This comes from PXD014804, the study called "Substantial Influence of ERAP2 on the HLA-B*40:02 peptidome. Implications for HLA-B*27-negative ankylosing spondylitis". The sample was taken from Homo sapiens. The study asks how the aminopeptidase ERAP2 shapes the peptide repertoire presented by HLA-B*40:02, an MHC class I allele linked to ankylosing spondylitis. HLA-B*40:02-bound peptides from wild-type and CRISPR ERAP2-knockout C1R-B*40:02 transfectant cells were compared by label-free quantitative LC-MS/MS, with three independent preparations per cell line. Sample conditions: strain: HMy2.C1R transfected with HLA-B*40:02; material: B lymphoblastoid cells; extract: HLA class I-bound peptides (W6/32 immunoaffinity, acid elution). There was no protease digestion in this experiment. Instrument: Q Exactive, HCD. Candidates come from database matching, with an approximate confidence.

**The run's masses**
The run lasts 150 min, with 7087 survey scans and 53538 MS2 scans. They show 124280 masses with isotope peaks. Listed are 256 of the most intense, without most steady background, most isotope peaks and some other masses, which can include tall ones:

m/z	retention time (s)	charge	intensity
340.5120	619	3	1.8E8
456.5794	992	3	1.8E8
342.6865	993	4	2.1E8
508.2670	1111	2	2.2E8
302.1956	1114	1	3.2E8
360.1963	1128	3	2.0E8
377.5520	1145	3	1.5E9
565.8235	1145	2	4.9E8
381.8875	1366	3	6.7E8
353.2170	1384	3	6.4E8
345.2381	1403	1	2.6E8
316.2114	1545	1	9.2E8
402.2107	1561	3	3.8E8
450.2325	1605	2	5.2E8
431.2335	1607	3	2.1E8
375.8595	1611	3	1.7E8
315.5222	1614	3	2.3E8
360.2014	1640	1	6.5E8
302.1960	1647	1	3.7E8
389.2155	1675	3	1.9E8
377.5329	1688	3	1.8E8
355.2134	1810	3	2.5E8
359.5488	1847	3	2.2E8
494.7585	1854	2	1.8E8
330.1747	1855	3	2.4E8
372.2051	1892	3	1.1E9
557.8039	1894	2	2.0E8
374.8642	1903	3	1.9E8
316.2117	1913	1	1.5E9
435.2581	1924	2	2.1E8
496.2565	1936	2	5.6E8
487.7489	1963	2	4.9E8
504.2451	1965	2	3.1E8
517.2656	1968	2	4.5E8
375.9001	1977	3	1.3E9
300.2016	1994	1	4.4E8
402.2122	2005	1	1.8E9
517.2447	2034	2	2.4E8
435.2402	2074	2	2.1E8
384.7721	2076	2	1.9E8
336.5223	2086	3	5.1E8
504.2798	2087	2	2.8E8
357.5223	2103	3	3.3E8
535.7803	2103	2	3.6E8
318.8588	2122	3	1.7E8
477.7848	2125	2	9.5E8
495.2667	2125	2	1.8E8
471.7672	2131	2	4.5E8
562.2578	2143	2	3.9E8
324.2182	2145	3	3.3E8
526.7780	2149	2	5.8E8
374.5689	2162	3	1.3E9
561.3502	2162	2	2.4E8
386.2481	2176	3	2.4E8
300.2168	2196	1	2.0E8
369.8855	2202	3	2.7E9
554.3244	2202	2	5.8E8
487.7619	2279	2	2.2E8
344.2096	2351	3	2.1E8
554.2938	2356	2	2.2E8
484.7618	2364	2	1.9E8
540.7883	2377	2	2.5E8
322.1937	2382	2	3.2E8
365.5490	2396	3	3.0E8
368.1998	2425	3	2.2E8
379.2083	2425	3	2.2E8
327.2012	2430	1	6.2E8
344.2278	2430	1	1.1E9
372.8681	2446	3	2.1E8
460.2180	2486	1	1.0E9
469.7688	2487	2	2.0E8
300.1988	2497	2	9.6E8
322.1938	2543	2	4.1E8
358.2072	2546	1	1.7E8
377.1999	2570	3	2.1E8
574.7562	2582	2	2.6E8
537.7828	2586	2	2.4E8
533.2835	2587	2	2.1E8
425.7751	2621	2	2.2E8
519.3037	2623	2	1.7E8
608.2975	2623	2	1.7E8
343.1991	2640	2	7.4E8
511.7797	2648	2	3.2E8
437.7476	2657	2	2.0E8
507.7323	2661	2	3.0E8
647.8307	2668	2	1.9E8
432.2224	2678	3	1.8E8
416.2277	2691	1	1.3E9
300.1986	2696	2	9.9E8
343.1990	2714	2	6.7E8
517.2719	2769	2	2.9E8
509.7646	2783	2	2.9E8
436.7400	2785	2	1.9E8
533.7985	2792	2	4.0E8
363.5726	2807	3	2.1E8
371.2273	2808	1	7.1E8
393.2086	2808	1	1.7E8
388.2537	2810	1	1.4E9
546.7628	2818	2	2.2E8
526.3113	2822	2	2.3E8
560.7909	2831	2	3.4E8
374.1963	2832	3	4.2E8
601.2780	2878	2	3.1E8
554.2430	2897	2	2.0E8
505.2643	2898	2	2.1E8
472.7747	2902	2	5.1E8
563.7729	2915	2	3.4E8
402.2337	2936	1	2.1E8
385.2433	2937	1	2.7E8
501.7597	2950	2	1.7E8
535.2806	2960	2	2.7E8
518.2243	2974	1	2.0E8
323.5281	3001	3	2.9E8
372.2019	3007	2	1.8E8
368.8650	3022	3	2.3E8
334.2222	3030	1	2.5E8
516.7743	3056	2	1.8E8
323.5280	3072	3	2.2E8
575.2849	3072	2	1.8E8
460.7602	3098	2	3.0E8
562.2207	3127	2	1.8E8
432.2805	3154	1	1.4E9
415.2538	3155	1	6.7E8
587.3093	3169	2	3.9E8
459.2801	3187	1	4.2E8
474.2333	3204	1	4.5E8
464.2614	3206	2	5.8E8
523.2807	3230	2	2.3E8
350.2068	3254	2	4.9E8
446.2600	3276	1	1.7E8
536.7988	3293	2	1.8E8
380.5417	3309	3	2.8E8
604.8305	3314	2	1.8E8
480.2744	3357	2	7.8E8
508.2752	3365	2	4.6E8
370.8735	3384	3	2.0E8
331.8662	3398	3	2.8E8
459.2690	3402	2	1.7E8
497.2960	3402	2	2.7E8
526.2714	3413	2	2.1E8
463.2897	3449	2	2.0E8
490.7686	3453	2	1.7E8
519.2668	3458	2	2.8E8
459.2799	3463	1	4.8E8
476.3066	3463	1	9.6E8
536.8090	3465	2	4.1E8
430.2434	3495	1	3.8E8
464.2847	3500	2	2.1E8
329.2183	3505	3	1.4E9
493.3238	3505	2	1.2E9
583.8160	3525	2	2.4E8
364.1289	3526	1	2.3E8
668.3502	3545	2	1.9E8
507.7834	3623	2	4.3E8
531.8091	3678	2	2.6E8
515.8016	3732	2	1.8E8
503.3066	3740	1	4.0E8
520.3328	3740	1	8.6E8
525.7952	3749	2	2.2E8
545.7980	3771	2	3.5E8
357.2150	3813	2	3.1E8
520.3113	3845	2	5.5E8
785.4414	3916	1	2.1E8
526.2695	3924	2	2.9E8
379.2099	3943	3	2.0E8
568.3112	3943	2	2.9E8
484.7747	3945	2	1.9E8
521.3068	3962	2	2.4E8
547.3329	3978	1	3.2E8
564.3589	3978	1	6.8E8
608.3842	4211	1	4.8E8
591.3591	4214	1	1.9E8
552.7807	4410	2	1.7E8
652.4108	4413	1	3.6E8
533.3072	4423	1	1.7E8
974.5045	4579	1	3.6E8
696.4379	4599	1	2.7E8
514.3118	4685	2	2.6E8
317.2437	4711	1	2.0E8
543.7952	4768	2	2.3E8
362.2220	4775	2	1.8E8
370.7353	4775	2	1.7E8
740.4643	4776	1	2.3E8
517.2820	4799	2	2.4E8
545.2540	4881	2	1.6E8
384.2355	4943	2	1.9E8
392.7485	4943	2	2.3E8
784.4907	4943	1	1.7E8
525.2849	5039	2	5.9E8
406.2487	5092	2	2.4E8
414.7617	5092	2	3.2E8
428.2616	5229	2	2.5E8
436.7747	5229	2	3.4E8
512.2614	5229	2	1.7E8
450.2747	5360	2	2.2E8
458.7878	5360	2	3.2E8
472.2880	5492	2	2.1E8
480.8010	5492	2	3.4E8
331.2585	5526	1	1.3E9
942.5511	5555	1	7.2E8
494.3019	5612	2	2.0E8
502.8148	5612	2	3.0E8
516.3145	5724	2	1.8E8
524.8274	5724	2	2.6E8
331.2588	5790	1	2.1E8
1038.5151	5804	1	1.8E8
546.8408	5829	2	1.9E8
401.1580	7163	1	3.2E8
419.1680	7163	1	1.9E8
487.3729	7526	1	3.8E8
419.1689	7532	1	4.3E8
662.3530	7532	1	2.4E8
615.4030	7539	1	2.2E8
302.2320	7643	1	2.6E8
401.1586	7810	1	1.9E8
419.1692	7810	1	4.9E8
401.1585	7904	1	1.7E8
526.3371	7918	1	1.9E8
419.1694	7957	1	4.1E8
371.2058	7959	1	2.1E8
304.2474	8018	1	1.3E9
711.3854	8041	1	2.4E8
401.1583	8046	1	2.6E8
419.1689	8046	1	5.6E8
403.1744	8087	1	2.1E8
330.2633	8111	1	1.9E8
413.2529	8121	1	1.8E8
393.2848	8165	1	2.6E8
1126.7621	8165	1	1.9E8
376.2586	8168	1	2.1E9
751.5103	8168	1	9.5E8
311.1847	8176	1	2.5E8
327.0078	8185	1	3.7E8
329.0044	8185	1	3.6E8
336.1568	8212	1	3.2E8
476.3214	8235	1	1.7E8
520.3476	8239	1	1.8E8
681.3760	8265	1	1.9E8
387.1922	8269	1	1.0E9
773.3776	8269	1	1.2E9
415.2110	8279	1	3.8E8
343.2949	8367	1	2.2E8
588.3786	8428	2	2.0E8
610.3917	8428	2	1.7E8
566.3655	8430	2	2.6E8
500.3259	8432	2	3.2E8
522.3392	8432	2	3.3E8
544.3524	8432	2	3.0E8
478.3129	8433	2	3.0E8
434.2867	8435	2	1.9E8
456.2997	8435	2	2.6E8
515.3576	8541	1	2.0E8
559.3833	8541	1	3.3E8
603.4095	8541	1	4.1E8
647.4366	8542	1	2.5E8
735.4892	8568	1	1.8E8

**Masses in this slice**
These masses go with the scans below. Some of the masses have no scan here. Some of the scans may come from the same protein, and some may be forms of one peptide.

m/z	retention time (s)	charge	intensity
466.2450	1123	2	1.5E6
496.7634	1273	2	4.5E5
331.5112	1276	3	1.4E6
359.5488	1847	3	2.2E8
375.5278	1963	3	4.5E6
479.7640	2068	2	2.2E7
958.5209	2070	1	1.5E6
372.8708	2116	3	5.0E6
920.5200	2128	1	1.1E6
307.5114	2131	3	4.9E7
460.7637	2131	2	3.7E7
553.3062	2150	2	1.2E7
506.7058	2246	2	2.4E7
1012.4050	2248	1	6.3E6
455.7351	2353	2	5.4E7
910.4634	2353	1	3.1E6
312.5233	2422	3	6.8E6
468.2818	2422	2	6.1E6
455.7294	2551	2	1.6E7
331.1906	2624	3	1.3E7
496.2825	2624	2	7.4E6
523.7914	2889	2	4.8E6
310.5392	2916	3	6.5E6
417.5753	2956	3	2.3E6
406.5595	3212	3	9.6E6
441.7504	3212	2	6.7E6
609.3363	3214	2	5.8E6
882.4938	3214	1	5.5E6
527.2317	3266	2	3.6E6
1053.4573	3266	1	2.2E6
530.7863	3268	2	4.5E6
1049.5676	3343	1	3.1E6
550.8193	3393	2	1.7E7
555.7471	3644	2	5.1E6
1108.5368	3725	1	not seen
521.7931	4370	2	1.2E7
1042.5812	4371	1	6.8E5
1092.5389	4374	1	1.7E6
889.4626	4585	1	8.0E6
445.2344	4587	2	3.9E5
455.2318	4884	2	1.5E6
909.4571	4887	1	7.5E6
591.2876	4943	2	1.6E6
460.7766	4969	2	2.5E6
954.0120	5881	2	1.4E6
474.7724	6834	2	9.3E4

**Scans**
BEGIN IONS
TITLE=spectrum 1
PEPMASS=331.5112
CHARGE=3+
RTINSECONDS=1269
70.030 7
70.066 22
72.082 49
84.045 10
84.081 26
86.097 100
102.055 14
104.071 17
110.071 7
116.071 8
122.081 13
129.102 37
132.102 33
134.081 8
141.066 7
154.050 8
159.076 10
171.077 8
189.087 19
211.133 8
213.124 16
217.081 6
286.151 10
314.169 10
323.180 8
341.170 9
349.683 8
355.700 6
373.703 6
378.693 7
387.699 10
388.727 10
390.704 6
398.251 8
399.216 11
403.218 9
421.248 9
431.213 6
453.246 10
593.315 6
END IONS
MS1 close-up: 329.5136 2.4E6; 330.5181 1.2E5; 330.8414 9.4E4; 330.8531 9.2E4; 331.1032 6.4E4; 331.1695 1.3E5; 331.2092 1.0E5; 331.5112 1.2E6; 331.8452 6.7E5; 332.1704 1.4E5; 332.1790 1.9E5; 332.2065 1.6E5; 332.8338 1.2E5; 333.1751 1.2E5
Rank 1: SERNM[Oxidation]KVL
Estimated probability: 90%
Source protein: Peptidyl-prolyl cis-trans isomerase B (PPIB, P23284)
Explained peaks: {"72.082": "immonium V", "84.045": "immonium E-H2O", "84.081": "immonium K-NH3", "86.097": "immonium L/I", "102.055": "immonium E", "132.102": "y1", "189.087": "a2", "217.081": "b2", "286.151": "int ER", "388.727": "y6^2", "421.248": "y7-CH4SO^2", "431.213": "b7^2", "453.246": "y7^2"}

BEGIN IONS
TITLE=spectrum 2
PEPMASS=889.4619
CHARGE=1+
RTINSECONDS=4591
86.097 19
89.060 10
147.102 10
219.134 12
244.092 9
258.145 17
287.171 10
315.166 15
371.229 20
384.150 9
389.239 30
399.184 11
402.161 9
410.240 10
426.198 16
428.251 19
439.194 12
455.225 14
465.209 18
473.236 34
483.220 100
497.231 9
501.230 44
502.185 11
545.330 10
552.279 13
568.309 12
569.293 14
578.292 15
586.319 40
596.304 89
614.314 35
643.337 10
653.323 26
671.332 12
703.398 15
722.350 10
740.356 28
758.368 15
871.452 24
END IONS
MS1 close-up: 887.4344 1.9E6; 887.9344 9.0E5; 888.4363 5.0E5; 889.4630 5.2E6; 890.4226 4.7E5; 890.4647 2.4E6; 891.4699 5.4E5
Rank 1: GEGTGVLGSL
Estimated probability: 99%
Source protein: Extended synaptotagmin-1 (ESYT1, Q9BSJ8)
Explained peaks: {"86.097": "immonium L/I", "219.134": "y2", "244.092": "b3", "258.145": "y3-H2O", "315.166": "int GTGV", "371.229": "y4-H2O", "384.150": "b5-H2O", "389.239": "y4", "402.161": "b5", "473.236": "a6", "483.220": "b6-H2O", "501.230": "b6", "545.330": "y6", "586.319": "a7", "596.304": "b7-H2O", "614.314": "b7", "643.337": "a8", "653.323": "b8-H2O", "671.332": "b8", "703.398": "y8", "740.356": "b9-H2O", "758.368": "b9", "871.452": "precursor-H2O"}

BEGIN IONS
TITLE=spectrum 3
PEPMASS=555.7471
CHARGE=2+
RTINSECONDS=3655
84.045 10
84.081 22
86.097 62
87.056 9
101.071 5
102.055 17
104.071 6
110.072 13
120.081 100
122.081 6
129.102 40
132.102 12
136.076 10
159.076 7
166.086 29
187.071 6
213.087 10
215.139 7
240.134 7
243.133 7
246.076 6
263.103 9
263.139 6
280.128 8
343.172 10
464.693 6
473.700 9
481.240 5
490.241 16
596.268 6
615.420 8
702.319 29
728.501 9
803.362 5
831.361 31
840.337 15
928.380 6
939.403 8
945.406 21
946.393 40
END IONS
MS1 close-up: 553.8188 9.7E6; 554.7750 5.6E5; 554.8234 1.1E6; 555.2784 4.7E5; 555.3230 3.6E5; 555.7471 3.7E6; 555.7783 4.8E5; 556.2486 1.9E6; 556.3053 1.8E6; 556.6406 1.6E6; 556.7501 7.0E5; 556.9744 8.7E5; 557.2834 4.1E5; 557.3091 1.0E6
Rank 1: GERFPDENF
Estimated probability: 99%
Source protein: Peptidyl-prolyl cis-trans isomerase B (PPIB, P23284)
Explained peaks: {"84.045": "immonium E-H2O", "87.056": "immonium N", "102.055": "immonium E", "120.081": "immonium F", "159.076": "a2", "166.086": "y1", "187.071": "b2", "213.087": "int PD", "263.103": "y2-NH3", "280.128": "y2", "343.172": "b3", "464.693": "b8-NH3^2", "490.241": "b4", "702.319": "b6", "803.362": "a7", "831.361": "b7", "928.380": "b8-NH3", "945.406": "b8"}

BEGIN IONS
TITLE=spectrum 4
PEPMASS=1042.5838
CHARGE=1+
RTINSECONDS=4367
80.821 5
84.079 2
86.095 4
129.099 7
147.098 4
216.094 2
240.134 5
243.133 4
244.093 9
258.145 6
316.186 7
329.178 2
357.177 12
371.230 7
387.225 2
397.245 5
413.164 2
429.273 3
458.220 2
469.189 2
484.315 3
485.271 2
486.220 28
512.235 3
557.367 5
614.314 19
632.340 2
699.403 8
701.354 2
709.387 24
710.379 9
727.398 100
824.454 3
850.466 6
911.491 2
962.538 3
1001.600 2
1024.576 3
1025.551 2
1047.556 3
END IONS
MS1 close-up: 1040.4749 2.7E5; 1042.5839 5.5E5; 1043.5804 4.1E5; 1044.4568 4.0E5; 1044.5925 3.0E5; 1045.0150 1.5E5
Rank 1: NELEKLPSL
Estimated probability: 85%
Source protein: Tubulin-specific chaperone E (TBCE, Q15813)
Explained peaks: {"86.095": "immonium L/I", "240.134": "int EK-H2O", "243.133": "int EL", "244.093": "b2", "258.145": "int EK", "316.186": "y3", "329.178": "a3", "357.177": "b3", "371.230": "int LEK", "429.273": "y4", "469.189": "b4-NH3", "484.315": "int LEKL", "486.220": "b4", "557.367": "y5", "614.314": "b5", "699.403": "a6", "709.387": "b6-H2O", "710.379": "b6-NH3", "727.398": "b6", "824.454": "b7", "911.491": "b8", "1024.576": "precursor-H2O", "1025.551": "precursor-NH3"}

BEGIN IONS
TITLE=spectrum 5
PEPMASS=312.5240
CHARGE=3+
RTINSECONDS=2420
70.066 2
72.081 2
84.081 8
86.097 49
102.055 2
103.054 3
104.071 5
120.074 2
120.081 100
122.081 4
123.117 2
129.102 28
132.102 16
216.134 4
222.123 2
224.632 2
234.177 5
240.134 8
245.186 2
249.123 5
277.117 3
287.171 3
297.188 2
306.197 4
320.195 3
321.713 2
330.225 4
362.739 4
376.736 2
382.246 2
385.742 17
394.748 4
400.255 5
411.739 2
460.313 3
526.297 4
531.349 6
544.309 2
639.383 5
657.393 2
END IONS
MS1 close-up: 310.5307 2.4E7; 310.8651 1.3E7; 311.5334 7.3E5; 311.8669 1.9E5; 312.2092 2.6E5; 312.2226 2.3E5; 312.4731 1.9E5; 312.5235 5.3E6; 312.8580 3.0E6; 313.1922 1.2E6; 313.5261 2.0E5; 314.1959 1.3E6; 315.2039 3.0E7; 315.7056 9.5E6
Rank 1: FEKASKIL
Estimated probability: 99%
Source protein: Telomeric repeat-binding factor 2 (TERF2, Q15554)
Explained peaks: {"84.081": "immonium K-NH3", "86.097": "immonium L/I", "102.055": "immonium E", "120.081": "immonium F", "132.102": "y1", "216.134": "int SK", "245.186": "y2", "249.123": "a2", "277.117": "b2", "287.171": "int KAS", "321.713": "y6-NH3^2", "330.225": "y6^2", "385.742": "y7-H2O^2", "394.748": "y7^2", "400.255": "int ASKI", "460.313": "y4", "531.349": "y5"}

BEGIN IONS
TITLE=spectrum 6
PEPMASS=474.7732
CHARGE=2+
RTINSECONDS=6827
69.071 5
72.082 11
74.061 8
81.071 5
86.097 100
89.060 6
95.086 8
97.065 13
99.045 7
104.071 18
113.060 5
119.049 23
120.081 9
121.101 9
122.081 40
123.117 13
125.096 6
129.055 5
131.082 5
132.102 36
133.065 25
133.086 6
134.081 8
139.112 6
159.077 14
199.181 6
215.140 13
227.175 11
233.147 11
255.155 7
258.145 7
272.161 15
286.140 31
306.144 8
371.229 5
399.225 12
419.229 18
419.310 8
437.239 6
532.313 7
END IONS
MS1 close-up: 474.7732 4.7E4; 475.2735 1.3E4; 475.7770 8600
Rank 1: LTSPLFGTL
Estimated probability: 40%
Other candidates: GDILLFGTL, probability 35%; IGDLLFSAL, probability 15%
Explained peaks for the first candidate: {"74.061": "immonium T", "86.097": "immonium L/I", "120.081": "immonium F", "131.082": "int GT-CO", "132.102": "y1", "159.077": "int GT", "215.140": "b2", "233.147": "y2", "272.161": "y3-H2O", "286.140": "int TSP", "306.144": "int FGT", "371.229": "a4", "399.225": "b4", "419.229": "y4-H2O", "437.239": "y4", "532.313": "y5-H2O"}

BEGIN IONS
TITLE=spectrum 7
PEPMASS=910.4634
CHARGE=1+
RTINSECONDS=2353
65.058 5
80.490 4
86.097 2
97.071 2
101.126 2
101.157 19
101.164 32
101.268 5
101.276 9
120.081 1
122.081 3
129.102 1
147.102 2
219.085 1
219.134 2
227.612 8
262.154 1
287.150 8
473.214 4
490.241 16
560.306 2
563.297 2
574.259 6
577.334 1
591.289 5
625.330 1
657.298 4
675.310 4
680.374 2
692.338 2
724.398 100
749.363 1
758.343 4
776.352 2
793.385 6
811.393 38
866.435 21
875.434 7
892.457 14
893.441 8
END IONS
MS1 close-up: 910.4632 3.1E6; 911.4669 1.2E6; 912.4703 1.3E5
Rank 1: GEFRTTTV
Estimated probability: 99%
Source protein: Exosome complex component RRP43 (EXOSC8, Q96B26)
Explained peaks: {"120.081": "immonium F", "219.134": "y2", "473.214": "b4-NH3", "490.241": "b4", "560.306": "y5-NH3", "563.297": "a5", "574.259": "b5-NH3", "577.334": "y5", "591.289": "b5", "675.310": "b6-NH3", "692.338": "b6", "724.398": "y6", "776.352": "b7-NH3", "793.385": "b7", "892.457": "precursor-H2O", "893.441": "precursor-NH3"}

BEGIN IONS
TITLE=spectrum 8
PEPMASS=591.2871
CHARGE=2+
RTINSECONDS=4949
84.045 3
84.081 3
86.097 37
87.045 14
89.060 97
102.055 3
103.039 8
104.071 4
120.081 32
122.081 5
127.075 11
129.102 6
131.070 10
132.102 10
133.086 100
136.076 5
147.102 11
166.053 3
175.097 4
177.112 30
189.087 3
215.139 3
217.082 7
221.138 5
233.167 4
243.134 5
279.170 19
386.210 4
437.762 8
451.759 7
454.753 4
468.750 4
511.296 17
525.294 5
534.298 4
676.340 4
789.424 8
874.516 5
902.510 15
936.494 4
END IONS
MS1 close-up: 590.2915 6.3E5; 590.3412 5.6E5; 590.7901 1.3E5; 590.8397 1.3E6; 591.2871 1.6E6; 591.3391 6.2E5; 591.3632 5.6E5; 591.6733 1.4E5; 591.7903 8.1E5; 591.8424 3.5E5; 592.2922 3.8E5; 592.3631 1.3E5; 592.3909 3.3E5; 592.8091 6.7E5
Rank 1: unassigned

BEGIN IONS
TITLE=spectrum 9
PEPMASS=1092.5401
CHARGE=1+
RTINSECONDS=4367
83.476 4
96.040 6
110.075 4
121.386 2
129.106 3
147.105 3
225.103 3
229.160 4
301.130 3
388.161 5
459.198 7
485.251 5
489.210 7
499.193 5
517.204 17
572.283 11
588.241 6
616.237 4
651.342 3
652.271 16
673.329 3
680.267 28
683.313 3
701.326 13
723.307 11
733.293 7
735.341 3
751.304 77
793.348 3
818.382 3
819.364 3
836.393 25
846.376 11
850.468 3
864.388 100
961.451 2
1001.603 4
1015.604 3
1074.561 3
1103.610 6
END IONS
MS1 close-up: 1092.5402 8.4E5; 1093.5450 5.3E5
Rank 1: YESHYALPL
Estimated probability: 99%
Source protein: Small ribosomal subunit protein eS8 (RPS8, P62241)
Explained peaks: {"301.130": "int HY", "388.161": "int SHY", "459.198": "int SHYA", "485.251": "int HYAL", "489.210": "a4", "499.193": "b4-H2O", "517.204": "b4", "652.271": "a5", "680.267": "b5", "723.307": "a6", "733.293": "b6-H2O", "751.304": "b6", "836.393": "a7", "846.376": "b7-H2O", "864.388": "b7"}

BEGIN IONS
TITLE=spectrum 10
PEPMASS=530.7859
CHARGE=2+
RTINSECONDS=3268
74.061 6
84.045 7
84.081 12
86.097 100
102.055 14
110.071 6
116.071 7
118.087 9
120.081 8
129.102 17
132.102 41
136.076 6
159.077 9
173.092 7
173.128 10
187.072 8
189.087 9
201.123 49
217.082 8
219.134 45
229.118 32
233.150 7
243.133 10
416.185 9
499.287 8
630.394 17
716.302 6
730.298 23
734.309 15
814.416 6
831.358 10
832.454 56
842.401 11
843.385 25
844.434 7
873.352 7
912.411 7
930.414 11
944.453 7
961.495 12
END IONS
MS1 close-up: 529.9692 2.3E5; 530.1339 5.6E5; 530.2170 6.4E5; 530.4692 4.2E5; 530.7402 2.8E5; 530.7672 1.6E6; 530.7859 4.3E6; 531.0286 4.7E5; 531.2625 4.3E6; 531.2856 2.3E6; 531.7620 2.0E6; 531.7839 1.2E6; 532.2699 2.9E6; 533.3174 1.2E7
Rank 1: VESDTRIQL
Estimated probability: 85%
Other candidates: VEERNTISL, probability 5%
Source protein: Receptor-type tyrosine-protein phosphatase F (PTPRF, P10586)
Explained peaks for the first candidate: {"74.061": "immonium T", "84.045": "immonium E-H2O", "86.097": "immonium L/I", "102.055": "immonium E", "132.102": "y1", "189.087": "int ES-CO", "201.123": "a2", "217.082": "int ES", "229.118": "b2", "243.133": "y2-NH3", "630.394": "y5", "832.454": "y7", "961.495": "y8"}

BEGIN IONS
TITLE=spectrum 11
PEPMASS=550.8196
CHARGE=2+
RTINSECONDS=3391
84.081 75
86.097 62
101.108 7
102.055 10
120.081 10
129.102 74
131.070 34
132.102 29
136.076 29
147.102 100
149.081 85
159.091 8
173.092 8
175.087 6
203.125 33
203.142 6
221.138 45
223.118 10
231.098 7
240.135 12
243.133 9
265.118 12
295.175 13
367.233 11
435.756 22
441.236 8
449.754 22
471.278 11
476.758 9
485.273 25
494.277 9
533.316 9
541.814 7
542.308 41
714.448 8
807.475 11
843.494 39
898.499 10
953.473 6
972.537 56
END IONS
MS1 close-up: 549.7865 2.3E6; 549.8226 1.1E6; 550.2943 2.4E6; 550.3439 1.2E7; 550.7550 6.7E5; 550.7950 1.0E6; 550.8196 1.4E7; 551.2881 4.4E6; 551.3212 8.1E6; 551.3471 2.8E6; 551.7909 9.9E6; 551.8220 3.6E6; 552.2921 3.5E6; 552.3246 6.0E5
Rank 1: KEEERLIAL
Estimated probability: 99%
Source protein: Synaptojanin-2 (SYNJ2, O15056)
Explained peaks: {"84.081": "immonium K-NH3", "86.097": "immonium L/I", "101.108": "a1", "102.055": "immonium E", "132.102": "y1", "240.135": "b2-H2O", "441.236": "b7-NH3^2", "449.754": "b7^2", "476.758": "b8-NH3^2", "485.273": "b8^2", "541.814": "precursor-H2O^2", "542.308": "precursor-NH3^2", "714.448": "y6", "843.494": "y7", "898.499": "b7", "972.537": "y8"}

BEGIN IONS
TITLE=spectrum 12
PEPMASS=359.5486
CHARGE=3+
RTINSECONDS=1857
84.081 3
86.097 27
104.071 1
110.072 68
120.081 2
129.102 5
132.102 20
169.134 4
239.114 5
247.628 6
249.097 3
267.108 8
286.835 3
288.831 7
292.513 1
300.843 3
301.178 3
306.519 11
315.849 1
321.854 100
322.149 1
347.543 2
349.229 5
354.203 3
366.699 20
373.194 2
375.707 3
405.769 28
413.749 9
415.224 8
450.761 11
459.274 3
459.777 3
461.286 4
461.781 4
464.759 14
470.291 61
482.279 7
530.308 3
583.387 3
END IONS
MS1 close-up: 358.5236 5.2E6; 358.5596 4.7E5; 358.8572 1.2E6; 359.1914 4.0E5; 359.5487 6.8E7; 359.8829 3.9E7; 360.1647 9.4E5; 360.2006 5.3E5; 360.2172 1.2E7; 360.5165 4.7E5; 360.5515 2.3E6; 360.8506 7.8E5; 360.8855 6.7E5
Rank 1: unassigned

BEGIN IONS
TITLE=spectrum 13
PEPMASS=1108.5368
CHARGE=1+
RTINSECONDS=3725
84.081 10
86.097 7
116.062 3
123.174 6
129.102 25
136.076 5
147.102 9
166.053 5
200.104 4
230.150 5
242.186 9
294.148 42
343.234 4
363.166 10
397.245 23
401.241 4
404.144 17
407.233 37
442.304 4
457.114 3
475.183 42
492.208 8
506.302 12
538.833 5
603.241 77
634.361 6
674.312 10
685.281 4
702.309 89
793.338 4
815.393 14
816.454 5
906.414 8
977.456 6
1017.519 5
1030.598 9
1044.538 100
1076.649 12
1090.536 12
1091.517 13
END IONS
Rank 1: [Gln->pyro-Glu]-QEYAQVIKM[Oxidation]
Estimated probability: 99%
Source protein: Eukaryotic translation initiation factor 1A, Y-chromosomal (EIF1AY, O14602) (or a close relative)
Explained peaks: {"84.081": "immonium K-NH3", "86.097": "immonium L/I", "136.076": "immonium Y", "166.053": "y1", "200.104": "int AQ", "230.150": "y2-CH4SO", "242.186": "int IK", "294.148": "y2", "343.234": "y3-CH4SO", "363.166": "int YAQ", "404.144": "b3", "407.233": "y3", "442.304": "y4-CH4SO", "475.183": "b4", "492.208": "int EYAQ", "506.302": "y4", "603.241": "b5", "634.361": "y5", "674.312": "a6", "685.281": "b6-NH3", "702.309": "b6", "815.393": "b7", "1044.538": "precursor-CH4SO", "1091.517": "precursor-NH3"}

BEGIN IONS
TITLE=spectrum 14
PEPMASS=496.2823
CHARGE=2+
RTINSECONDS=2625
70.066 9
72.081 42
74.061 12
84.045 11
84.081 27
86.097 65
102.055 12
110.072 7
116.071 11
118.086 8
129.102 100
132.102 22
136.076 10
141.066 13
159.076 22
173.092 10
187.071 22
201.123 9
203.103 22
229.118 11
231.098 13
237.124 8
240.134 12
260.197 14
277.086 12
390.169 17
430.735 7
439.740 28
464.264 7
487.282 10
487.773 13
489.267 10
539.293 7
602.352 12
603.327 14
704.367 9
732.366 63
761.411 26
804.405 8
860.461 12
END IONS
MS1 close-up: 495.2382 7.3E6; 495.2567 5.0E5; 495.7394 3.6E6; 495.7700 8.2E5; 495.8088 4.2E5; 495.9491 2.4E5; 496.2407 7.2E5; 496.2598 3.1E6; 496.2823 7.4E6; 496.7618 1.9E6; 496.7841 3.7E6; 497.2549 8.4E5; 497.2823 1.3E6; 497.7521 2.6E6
Rank 1: VERFAEKL
Estimated probability: 98%
Source protein: Protein BTG3 (BTG3, Q14201)
Explained peaks: {"72.081": "immonium V", "84.045": "immonium E-H2O", "84.081": "immonium K-NH3", "86.097": "immonium L/I", "102.055": "immonium E", "132.102": "y1", "201.123": "a2", "229.118": "b2", "260.197": "y2", "430.735": "b7^2", "487.282": "precursor-H2O^2", "487.773": "precursor-NH3^2", "603.327": "b5", "732.366": "b6", "860.461": "b7"}

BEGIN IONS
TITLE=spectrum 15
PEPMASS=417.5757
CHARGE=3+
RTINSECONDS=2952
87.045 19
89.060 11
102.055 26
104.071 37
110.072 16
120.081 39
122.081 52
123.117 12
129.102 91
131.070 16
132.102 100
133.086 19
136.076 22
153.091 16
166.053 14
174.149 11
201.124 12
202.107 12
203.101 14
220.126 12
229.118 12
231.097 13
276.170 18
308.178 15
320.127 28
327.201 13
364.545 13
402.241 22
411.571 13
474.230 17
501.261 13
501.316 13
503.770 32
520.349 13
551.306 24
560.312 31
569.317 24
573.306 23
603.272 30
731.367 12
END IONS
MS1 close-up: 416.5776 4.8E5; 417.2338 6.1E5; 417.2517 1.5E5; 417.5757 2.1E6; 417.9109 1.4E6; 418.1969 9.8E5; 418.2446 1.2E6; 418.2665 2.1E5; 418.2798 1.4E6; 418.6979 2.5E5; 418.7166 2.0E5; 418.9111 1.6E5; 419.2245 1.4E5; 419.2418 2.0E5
Rank 1: RETSEKFKLL
Estimated probability: 99%
Source protein: Nuclear receptor coactivator 4 (NCOA4, Q13772)
Explained peaks: {"102.055": "immonium E", "120.081": "immonium F", "132.102": "y1", "411.571": "precursor-H2O^3", "474.230": "b4", "503.770": "b8^2", "520.349": "y4", "551.306": "b9-H2O^2", "560.312": "b9^2", "603.272": "b5", "731.367": "b6"}

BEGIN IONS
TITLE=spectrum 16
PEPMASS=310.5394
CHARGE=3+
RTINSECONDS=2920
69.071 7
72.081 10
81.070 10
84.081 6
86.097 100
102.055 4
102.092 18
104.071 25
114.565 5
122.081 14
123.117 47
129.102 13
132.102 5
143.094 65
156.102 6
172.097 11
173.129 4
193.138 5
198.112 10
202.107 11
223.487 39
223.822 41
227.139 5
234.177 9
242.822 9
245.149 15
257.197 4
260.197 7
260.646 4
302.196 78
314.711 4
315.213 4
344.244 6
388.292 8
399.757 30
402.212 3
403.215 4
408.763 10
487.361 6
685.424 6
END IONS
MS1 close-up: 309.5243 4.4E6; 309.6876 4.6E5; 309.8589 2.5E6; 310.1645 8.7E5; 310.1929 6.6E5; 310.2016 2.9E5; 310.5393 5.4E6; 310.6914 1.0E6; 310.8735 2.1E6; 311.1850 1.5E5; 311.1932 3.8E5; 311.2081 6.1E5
Rank 1: LLSEVKKL
Estimated probability: 80%
Other candidates: IESLVKKL, probability 10%
Explained peaks for the first candidate: {"72.081": "immonium V", "84.081": "immonium K-NH3", "86.097": "immonium L/I", "102.055": "immonium E", "132.102": "y1", "260.197": "y2", "388.292": "y3", "399.757": "b7^2", "408.763": "y7^2", "487.361": "y4", "685.424": "y6-H2O"}

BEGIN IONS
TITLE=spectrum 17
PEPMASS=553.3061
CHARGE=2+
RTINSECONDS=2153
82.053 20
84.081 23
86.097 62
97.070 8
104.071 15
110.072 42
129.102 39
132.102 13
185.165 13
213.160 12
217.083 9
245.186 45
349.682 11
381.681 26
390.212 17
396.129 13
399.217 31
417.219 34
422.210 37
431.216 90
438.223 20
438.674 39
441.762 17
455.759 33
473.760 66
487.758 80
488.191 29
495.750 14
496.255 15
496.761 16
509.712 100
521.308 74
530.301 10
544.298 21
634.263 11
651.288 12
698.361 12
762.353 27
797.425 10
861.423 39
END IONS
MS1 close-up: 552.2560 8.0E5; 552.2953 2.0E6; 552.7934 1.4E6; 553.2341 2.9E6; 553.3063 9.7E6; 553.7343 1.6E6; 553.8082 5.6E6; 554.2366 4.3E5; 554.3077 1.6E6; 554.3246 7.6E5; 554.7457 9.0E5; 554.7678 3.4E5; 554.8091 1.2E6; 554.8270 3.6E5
Relative to scan 1, the neutral mass is about 113.09 Da heavier. Recurring here: scan 1's b2, b7^2 and y1.
Rank 1: SERNM[Oxidation]KVLL
Estimated probability: 99%
Source protein: Peptidyl-prolyl cis-trans isomerase B (PPIB, P23284)
Explained peaks: {"84.081": "immonium K-NH3", "86.097": "immonium L/I", "132.102": "y1", "217.083": "b2", "245.186": "y2", "381.681": "b6^2", "422.210": "b7-H2O^2", "431.216": "b7^2", "487.758": "b8^2", "521.308": "precursor-CH4SO^2", "544.298": "precursor-H2O^2", "634.263": "b5", "698.361": "b6-CH4SO", "762.353": "b6", "797.425": "b7-CH4SO", "861.423": "b7"}

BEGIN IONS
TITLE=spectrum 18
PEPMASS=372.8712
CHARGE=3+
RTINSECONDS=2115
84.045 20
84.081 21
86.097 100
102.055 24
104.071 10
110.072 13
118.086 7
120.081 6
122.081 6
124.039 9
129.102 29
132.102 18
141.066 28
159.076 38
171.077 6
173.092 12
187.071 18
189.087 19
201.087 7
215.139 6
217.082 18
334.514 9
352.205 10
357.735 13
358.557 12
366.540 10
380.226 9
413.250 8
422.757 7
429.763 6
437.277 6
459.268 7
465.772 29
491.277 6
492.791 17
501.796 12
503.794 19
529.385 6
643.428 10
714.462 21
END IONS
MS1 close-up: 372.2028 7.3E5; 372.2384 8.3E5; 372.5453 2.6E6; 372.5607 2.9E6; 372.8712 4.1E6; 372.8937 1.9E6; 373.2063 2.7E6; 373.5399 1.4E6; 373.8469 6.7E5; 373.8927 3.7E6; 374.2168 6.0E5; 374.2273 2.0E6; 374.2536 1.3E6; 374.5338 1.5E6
Rank 1: GESEANIRKL
Estimated probability: 99%
Source protein: Vesicle-fusing ATPase (NSF, P46459)
Explained peaks: {"84.045": "immonium E-H2O", "84.081": "immonium K-NH3", "86.097": "immonium L/I", "102.055": "immonium E", "132.102": "y1", "159.076": "a2", "173.092": "int EA-CO", "187.071": "b2", "189.087": "int ES-CO", "201.087": "int EA", "217.082": "int ES", "357.735": "y6^2", "413.250": "y7-H2O^2", "465.772": "y8^2", "529.385": "y4", "643.428": "y5", "714.462": "y6"}

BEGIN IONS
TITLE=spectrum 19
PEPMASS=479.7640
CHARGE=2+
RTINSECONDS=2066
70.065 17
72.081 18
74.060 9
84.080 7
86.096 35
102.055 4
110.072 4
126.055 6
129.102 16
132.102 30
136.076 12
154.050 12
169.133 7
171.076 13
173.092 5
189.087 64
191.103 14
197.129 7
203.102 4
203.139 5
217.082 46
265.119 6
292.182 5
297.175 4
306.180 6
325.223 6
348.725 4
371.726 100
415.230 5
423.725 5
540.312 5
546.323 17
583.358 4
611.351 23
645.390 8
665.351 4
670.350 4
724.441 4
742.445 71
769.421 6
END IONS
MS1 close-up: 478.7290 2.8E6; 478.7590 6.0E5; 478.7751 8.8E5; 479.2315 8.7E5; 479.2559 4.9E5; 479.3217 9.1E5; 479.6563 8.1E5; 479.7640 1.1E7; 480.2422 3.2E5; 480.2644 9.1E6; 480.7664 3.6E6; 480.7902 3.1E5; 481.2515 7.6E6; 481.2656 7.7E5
Rank 1: SEPVKGTGAL
Estimated probability: 99%
Source protein: Holliday junction recognition protein (HJURP, Q8NCD3)
Explained peaks: {"70.065": "immonium P", "72.081": "immonium V", "74.060": "immonium T", "84.080": "immonium K-NH3", "86.096": "immonium L/I", "102.055": "immonium E", "132.102": "y1", "169.133": "int PV-CO", "189.087": "a2", "197.129": "int PV", "203.139": "y2", "217.082": "b2", "325.223": "int PVK", "371.726": "y8^2", "540.312": "int PVKGTG", "546.323": "y6", "645.390": "y7", "724.441": "y8-H2O", "742.445": "y8"}

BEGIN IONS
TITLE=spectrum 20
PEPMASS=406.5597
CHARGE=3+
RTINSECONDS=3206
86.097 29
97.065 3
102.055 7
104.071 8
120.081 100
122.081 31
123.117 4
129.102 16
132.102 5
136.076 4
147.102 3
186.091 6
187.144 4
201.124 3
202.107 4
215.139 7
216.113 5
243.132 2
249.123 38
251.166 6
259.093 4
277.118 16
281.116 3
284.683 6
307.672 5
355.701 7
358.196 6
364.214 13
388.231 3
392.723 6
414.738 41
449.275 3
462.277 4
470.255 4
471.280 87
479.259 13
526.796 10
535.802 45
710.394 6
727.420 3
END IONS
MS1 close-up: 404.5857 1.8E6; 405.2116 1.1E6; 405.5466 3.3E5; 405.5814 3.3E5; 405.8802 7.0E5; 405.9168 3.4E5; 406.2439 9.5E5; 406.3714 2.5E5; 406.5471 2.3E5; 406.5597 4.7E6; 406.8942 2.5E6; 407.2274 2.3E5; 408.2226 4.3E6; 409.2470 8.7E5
Rank 1: FEITPEGRRI
Estimated probability: 99%
Source protein: U6 snRNA-associated Sm-like protein LSm5 (LSM5, Q9Y4Y9)
Explained peaks: {"86.097": "immonium L/I", "102.055": "immonium E", "120.081": "immonium F", "132.102": "y1", "187.144": "int IT-CO", "215.139": "int IT", "243.132": "int EI", "249.123": "a2", "251.166": "y4^2", "277.118": "b2", "355.701": "y6-NH3^2", "364.214": "y6^2", "414.738": "y7^2", "462.277": "y8-H2O^2", "471.280": "y8^2", "526.796": "y9-H2O^2", "535.802": "y9^2", "710.394": "y6-NH3", "727.420": "y6"}

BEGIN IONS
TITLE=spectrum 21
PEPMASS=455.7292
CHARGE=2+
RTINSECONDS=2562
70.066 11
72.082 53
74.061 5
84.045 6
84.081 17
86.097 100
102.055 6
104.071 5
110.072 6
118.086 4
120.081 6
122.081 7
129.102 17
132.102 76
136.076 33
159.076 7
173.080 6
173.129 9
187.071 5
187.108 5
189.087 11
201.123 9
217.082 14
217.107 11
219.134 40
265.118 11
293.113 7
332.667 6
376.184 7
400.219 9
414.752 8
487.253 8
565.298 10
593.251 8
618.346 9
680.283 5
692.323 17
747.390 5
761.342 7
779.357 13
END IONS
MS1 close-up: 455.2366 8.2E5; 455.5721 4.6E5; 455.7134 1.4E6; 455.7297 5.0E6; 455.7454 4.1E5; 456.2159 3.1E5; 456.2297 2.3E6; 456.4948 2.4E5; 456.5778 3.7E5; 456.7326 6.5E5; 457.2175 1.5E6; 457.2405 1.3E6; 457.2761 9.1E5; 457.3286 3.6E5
Rank 1: YEKGDVSL
Estimated probability: 99%
Source protein: F-box only protein 46 (FBXO46, Q6PJ61)
Explained peaks: {"72.082": "immonium V", "84.045": "immonium E-H2O", "84.081": "immonium K-NH3", "86.097": "immonium L/I", "102.055": "immonium E", "132.102": "y1", "136.076": "immonium Y", "187.108": "int VS", "201.123": "y2-H2O", "219.134": "y2", "265.118": "a2", "293.113": "b2", "400.219": "int KGDV", "618.346": "y6", "692.323": "b6", "747.390": "y7", "761.342": "b7-H2O", "779.357": "b7"}

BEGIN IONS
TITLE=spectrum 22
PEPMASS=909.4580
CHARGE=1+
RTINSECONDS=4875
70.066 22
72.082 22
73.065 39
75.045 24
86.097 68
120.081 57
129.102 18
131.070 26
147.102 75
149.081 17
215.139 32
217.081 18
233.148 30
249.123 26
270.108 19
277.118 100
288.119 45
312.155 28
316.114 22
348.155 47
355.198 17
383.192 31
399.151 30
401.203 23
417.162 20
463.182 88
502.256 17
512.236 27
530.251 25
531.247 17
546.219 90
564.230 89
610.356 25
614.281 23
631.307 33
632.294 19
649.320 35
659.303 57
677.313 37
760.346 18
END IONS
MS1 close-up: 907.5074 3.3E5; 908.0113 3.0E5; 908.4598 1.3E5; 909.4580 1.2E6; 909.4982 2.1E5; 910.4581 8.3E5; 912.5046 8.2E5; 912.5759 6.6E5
Rank 1: FEADTITL
Estimated probability: 98%
Source protein: Nuclear receptor coactivator 4 (NCOA4, Q13772)
Explained peaks: {"86.097": "immonium L/I", "120.081": "immonium F", "215.139": "y2-H2O", "217.081": "int DT", "233.148": "y2", "249.123": "a2", "270.108": "int ADT-H2O", "277.118": "b2", "288.119": "int ADT", "316.114": "int EAD", "348.155": "b3", "401.203": "int ADTI", "417.162": "int EADT", "463.182": "b4", "546.219": "b5-H2O", "564.230": "b5", "649.320": "a6", "659.303": "b6-H2O", "677.313": "b6", "760.346": "b7-H2O"}

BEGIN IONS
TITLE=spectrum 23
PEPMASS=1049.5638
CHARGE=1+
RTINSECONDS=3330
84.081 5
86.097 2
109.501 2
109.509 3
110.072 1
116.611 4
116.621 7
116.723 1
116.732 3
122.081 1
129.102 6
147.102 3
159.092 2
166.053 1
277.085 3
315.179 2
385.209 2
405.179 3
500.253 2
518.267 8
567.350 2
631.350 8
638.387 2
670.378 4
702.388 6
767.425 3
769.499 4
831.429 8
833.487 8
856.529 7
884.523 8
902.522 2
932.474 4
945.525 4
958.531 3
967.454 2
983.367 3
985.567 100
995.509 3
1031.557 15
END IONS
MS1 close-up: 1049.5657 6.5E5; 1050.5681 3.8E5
Rank 1: M[Oxidation]EKLLAETV
Estimated probability: 90%
Source protein: Extended synaptotagmin-1 (ESYT1, Q9BSJ8)
Explained peaks: {"84.081": "immonium K-NH3", "86.097": "immonium L/I", "277.085": "b2", "405.179": "b3", "500.253": "b4-H2O", "518.267": "b4", "567.350": "b5-CH4SO", "631.350": "b5", "638.387": "b6-CH4SO", "702.388": "b6", "831.429": "b7", "884.523": "y8-H2O", "902.522": "y8", "932.474": "b8", "1031.557": "precursor-H2O"}

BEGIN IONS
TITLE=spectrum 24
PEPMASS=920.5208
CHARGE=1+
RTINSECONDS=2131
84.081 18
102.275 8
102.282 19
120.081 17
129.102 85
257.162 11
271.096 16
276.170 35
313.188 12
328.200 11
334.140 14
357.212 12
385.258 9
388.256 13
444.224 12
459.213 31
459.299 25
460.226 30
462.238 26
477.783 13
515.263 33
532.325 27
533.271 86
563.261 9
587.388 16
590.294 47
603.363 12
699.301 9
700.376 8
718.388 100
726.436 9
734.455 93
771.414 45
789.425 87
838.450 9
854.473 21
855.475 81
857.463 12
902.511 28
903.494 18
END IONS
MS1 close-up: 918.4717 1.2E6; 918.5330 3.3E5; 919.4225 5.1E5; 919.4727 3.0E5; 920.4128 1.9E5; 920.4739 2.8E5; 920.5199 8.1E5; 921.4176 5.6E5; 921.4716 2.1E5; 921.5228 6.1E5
Rank 1: ADFKAGKAL
Estimated probability: 99%
Source protein: Zinc finger CCCH domain-containing protein 15 (ZC3H15, Q8WU90)
Explained peaks: {"84.081": "immonium K-NH3", "120.081": "immonium F", "257.162": "int KAG", "276.170": "int FK", "328.200": "int AGKA", "334.140": "b3", "385.258": "int KAGK", "388.256": "y4", "444.224": "b4-H2O", "462.238": "b4", "515.263": "b5-H2O", "533.271": "b5", "587.388": "y6", "590.294": "b6", "700.376": "b7-H2O", "718.388": "b7", "734.455": "y7", "771.414": "b8-H2O", "789.425": "b8", "902.511": "precursor-H2O", "903.494": "precursor-NH3"}

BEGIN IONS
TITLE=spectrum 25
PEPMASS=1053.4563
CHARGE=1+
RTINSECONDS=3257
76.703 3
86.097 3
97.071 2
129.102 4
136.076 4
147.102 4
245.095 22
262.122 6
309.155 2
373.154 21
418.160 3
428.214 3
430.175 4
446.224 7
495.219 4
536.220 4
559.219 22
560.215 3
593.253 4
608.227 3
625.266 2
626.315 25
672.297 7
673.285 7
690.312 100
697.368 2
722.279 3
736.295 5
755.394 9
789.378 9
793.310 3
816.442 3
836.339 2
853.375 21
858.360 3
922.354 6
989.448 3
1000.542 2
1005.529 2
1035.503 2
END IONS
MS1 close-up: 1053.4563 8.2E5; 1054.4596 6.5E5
Rank 1: AEYPM[Oxidation]QGEL
Estimated probability: 99%
Source protein: CXXC-type zinc finger protein 5 (CXXC5, Q7LFL8)
Explained peaks: {"86.097": "immonium L/I", "136.076": "immonium Y", "245.095": "int PM[Oxidation]", "373.154": "int PM[Oxidation]Q", "428.214": "y4-H2O", "430.175": "int PM[Oxidation]QG", "446.224": "y4", "559.219": "int PM[Oxidation]QGE", "593.253": "y5", "608.227": "b5", "626.315": "y6-CH4SO", "672.297": "y6-H2O", "673.285": "y6-NH3", "690.312": "y6", "736.295": "b6", "789.378": "y7-CH4SO", "793.310": "b7", "836.339": "y7-NH3", "853.375": "y7", "858.360": "b8-CH4SO", "922.354": "b8", "989.448": "precursor-CH4SO"}

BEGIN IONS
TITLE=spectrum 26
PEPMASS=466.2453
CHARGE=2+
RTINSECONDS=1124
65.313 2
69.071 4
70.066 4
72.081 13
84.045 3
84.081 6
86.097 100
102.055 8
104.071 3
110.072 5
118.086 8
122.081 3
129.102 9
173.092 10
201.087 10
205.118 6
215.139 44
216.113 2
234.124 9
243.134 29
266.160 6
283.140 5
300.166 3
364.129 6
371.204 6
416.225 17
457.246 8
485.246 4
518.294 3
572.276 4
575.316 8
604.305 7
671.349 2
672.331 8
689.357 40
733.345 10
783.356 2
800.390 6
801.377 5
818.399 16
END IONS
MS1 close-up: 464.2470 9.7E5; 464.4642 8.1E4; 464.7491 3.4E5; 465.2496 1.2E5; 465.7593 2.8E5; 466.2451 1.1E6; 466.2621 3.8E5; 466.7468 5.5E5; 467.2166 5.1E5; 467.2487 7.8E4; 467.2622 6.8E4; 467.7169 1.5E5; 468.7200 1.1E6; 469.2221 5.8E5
Rank 1: IENGKANSV
Estimated probability: 99%
Source protein: Aconitate hydratase, mitochondrial (ACO2, Q99798)
Explained peaks: {"72.081": "immonium V", "84.045": "immonium E-H2O", "84.081": "immonium K-NH3", "86.097": "immonium L/I", "102.055": "immonium E", "118.086": "y1", "205.118": "y2", "215.139": "a2", "243.134": "b2", "300.166": "int NGK", "371.204": "int NGKA", "518.294": "y5", "575.316": "y6", "671.349": "y7-H2O", "672.331": "y7-NH3", "689.357": "y7", "800.390": "y8-H2O", "801.377": "y8-NH3", "818.399": "y8"}

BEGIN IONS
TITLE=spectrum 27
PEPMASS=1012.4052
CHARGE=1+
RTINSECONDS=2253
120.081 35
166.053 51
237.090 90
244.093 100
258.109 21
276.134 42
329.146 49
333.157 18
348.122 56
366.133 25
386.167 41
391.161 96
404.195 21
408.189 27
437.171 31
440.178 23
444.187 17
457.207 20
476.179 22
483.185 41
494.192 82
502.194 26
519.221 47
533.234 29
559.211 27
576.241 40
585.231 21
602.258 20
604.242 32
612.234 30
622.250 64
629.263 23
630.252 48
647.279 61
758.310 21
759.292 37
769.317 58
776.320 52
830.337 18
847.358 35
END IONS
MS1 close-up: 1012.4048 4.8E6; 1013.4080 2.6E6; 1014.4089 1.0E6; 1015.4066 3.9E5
Rank 1: NEFQGAEAM[Oxidation]
Estimated probability: 99%
Source protein: Choline kinase alpha (CHKA, P35790)
Explained peaks: {"120.081": "immonium F", "166.053": "y1", "237.090": "y2", "244.093": "b2", "258.109": "int GAE", "276.134": "int FQ", "329.146": "int GAEA", "333.157": "int FQG", "348.122": "y3-H2O", "366.133": "y3", "386.167": "int QGAE", "391.161": "b3", "404.195": "int FQGA", "437.171": "y4", "476.179": "y5-H2O", "494.192": "y5", "502.194": "b4-NH3", "519.221": "b4", "559.211": "b5-NH3", "576.241": "b5", "604.242": "y6-H2O", "622.250": "y6", "629.263": "b6-H2O", "630.252": "b6-NH3", "647.279": "b6", "758.310": "b7-H2O", "759.292": "b7-NH3", "769.317": "y7", "776.320": "b7", "830.337": "b8-NH3", "847.358": "b8"}

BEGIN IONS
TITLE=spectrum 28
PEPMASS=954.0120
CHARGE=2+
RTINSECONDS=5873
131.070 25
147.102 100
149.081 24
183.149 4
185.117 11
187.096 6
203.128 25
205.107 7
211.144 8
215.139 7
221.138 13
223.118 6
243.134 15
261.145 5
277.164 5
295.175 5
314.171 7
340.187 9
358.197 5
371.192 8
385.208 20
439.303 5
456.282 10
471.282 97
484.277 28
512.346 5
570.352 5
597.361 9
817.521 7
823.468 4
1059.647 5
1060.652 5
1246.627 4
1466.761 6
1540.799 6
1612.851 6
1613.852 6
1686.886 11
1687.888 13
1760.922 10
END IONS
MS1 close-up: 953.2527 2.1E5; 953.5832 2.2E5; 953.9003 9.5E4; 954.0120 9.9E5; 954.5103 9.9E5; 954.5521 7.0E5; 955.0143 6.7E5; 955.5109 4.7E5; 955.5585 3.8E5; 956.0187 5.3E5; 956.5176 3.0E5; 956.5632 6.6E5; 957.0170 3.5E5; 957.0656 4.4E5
Rank 1: unidentified

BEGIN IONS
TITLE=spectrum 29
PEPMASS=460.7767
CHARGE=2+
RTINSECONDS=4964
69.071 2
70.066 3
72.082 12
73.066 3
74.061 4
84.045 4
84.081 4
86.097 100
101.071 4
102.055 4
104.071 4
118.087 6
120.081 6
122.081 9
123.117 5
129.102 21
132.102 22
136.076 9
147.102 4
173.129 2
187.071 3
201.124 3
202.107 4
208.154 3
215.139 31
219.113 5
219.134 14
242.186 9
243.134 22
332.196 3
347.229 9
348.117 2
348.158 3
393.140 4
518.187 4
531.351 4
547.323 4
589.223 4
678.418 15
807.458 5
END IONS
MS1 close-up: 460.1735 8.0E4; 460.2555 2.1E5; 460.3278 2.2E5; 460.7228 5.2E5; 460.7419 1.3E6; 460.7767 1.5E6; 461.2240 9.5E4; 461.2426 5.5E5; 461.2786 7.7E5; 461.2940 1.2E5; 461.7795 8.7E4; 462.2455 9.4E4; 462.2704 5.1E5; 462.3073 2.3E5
Rank 1: IEFALKSL
Estimated probability: 99%
Source protein: E3 ubiquitin-protein ligase HERC2 (HERC2, O95714)
Explained peaks: {"84.045": "immonium E-H2O", "84.081": "immonium K-NH3", "86.097": "immonium L/I", "102.055": "immonium E", "120.081": "immonium F", "132.102": "y1", "201.124": "y2-H2O", "215.139": "a2", "219.113": "int FA", "219.134": "y2", "242.186": "int LK", "243.134": "b2", "332.196": "int FAL", "347.229": "y3", "348.158": "int EFA", "531.351": "y5", "678.418": "y6", "807.458": "y7"}

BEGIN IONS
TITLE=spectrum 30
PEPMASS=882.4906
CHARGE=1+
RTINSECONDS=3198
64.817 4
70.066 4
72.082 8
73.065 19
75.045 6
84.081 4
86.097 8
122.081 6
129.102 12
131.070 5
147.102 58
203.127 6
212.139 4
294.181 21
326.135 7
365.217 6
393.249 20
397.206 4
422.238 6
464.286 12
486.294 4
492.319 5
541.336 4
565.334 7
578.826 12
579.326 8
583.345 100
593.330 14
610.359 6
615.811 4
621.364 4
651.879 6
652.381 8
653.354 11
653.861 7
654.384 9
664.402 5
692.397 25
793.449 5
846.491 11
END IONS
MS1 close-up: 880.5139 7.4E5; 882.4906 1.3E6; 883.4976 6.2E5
Rank 1: VEAPPVVTA
Estimated probability: 99%
Source protein: Synaptojanin-2 (SYNJ2, O15056)
Explained peaks: {"70.066": "immonium P", "72.082": "immonium V", "294.181": "int PPV", "365.217": "int APPV", "393.249": "int PPVV", "397.206": "b4", "486.294": "y5", "565.334": "y6-H2O", "583.345": "y6", "593.330": "b6", "654.384": "y7", "664.402": "a7", "692.397": "b7", "793.449": "b8"}

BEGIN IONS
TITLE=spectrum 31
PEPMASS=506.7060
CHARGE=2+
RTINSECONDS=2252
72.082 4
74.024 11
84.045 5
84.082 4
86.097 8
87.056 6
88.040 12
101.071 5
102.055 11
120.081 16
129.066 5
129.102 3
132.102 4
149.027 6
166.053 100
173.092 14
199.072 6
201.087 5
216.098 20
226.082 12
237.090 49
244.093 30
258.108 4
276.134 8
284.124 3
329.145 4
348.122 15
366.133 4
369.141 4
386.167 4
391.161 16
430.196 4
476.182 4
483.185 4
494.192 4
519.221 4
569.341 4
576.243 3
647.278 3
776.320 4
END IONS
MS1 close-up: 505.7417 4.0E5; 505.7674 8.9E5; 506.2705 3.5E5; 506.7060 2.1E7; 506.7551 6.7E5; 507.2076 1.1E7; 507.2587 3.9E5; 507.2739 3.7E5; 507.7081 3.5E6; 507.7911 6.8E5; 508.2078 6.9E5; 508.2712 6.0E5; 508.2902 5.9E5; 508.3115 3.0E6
The same neutral mass as scan 27, at another charge and at about the same time. The peaks in common include scan 27's b4, b5, b6, b7, y1, y2, y3 and y5.
Rank 1: NEFQGAEAM[Oxidation]
Estimated probability: 99%
Source protein: Choline kinase alpha (CHKA, P35790)
Explained peaks: {"84.045": "immonium E-H2O", "87.056": "a1", "101.071": "immonium Q", "102.055": "immonium E", "120.081": "immonium F", "129.066": "int GA", "166.053": "y1", "173.092": "y2-CH4SO", "201.087": "int AE", "216.098": "a2", "226.082": "b2-H2O", "237.090": "y2", "244.093": "b2", "258.108": "int GAE", "276.134": "int FQ", "329.145": "int GAEA", "348.122": "y3-H2O", "366.133": "y3", "386.167": "int QGAE", "391.161": "b3", "430.196": "y5-CH4SO", "476.182": "y5-H2O", "494.192": "y5", "519.221": "b4", "576.243": "b5", "647.278": "b6", "776.320": "b7"}

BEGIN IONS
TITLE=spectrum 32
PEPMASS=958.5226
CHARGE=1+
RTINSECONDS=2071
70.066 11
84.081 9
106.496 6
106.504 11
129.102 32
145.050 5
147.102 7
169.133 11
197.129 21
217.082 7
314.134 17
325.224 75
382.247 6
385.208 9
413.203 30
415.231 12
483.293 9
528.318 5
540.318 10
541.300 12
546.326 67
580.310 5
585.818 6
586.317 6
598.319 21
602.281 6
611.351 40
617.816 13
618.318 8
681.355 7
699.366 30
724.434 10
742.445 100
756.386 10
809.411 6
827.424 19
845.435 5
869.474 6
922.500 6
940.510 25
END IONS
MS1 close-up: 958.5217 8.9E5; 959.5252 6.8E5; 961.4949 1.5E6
The same neutral mass as scan 19, in a different charge state and at about the same time. Shared peaks include that scan's b2, y6 and y8.
Rank 1: SEPVKGTGAL
Estimated probability: 99%
Source protein: Holliday junction recognition protein (HJURP, Q8NCD3)
Explained peaks: {"70.066": "immonium P", "84.081": "immonium K-NH3", "169.133": "int PV-CO", "197.129": "int PV", "217.082": "b2", "314.134": "b3", "325.224": "int PVK", "382.247": "int PVKG", "385.208": "a4", "413.203": "b4", "483.293": "int PVKGT", "528.318": "y6-H2O", "541.300": "b5", "546.326": "y6", "580.310": "b6-H2O", "598.319": "b6", "681.355": "b7-H2O", "699.366": "b7", "724.434": "y8-H2O", "742.445": "y8", "756.386": "b8", "809.411": "b9-H2O", "827.424": "b9", "940.510": "precursor-H2O"}

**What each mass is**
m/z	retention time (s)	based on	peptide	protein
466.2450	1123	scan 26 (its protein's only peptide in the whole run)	IENGKANSV	ACO2 (rests on one peptide)
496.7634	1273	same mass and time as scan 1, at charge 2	SERNM[Oxidation]KVL	PPIB
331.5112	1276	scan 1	SERNM[Oxidation]KVL	PPIB
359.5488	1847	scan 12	unassigned	-
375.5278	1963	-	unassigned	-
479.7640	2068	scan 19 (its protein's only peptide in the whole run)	SEPVKGTGAL	HJURP (rests on one peptide)
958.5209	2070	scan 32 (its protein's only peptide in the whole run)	SEPVKGTGAL	HJURP (rests on one peptide)
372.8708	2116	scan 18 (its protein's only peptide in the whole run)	GESEANIRKL	NSF (rests on one peptide)
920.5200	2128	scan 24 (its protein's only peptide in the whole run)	ADFKAGKAL	ZC3H15 (rests on one peptide)
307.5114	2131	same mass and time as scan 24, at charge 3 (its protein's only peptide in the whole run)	ADFKAGKAL	ZC3H15 (rests on one peptide)
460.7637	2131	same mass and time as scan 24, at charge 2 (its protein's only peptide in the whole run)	ADFKAGKAL	ZC3H15 (rests on one peptide)
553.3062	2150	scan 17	SERNM[Oxidation]KVLL	PPIB
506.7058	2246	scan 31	NEFQGAEAM[Oxidation]	CHKA
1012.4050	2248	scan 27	NEFQGAEAM[Oxidation]	CHKA
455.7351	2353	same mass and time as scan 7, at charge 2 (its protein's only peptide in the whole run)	GEFRTTTV	EXOSC8 (rests on one peptide)
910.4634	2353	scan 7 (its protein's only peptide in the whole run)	GEFRTTTV	EXOSC8 (rests on one peptide)
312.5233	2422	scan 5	FEKASKIL	TERF2
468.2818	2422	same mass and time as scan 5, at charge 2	FEKASKIL	TERF2
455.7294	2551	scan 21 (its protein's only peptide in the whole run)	YEKGDVSL	FBXO46 (rests on one peptide)
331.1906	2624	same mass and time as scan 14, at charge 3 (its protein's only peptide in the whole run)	VERFAEKL	BTG3 (rests on one peptide)
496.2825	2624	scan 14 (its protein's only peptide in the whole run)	VERFAEKL	BTG3 (rests on one peptide)
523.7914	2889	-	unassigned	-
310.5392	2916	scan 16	LLSEVKKL (uncertain)	-
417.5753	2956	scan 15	RETSEKFKLL	NCOA4
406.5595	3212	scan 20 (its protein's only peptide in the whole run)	FEITPEGRRI	LSM5 (rests on one peptide)
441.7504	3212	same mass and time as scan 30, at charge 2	VEAPPVVTA	SYNJ2
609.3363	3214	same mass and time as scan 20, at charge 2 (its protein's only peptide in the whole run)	FEITPEGRRI	LSM5 (rests on one peptide)
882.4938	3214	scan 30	VEAPPVVTA	SYNJ2
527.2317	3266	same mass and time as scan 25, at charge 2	AEYPM[Oxidation]QGEL	CXXC5
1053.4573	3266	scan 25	AEYPM[Oxidation]QGEL	CXXC5
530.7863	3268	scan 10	VESDTRIQL	PTPRF
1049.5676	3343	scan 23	M[Oxidation]EKLLAETV	ESYT1
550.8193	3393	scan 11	KEEERLIAL	SYNJ2
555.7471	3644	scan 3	GERFPDENF	PPIB
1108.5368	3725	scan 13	[Gln->pyro-Glu]-QEYAQVIKM[Oxidation]	EIF1AY (or a close relative)
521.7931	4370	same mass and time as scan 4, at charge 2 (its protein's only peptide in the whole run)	NELEKLPSL	TBCE (rests on one peptide)
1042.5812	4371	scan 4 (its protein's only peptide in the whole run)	NELEKLPSL	TBCE (rests on one peptide)
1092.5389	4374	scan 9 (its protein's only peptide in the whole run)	YESHYALPL	RPS8 (rests on one peptide)
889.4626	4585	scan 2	GEGTGVLGSL	ESYT1
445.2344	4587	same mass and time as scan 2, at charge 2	GEGTGVLGSL	ESYT1
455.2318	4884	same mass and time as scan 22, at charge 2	FEADTITL	NCOA4
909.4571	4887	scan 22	FEADTITL	NCOA4
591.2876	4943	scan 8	unassigned	-
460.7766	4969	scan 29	IEFALKSL	HERC2
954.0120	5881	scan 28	unassigned	-
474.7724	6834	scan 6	LTSPLFGTL (only a guess)	-

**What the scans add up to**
- Scans 1, 3 and 17: 3 peptides of Peptidyl-prolyl cis-trans isomerase B (PPIB, P23284). These scans cover residues 5-13 and 120-128 of its 216 residues.
- Scans 2 and 23: 2 peptides of Extended synaptotagmin-1 (ESYT1, Q9BSJ8). These scans cover residues 157-165 and 867-876 of its 1104 residues.
- Scans 11 and 30: 2 peptides of Synaptojanin-2 (SYNJ2, O15056). These scans cover residues 112-120 and 1272-1280 of its 1496 residues.
- Scans 15 and 22: 2 peptides of Nuclear receptor coactivator 4 (NCOA4, Q13772). These scans cover residues 140-147 and 322-331 of its 614 residues.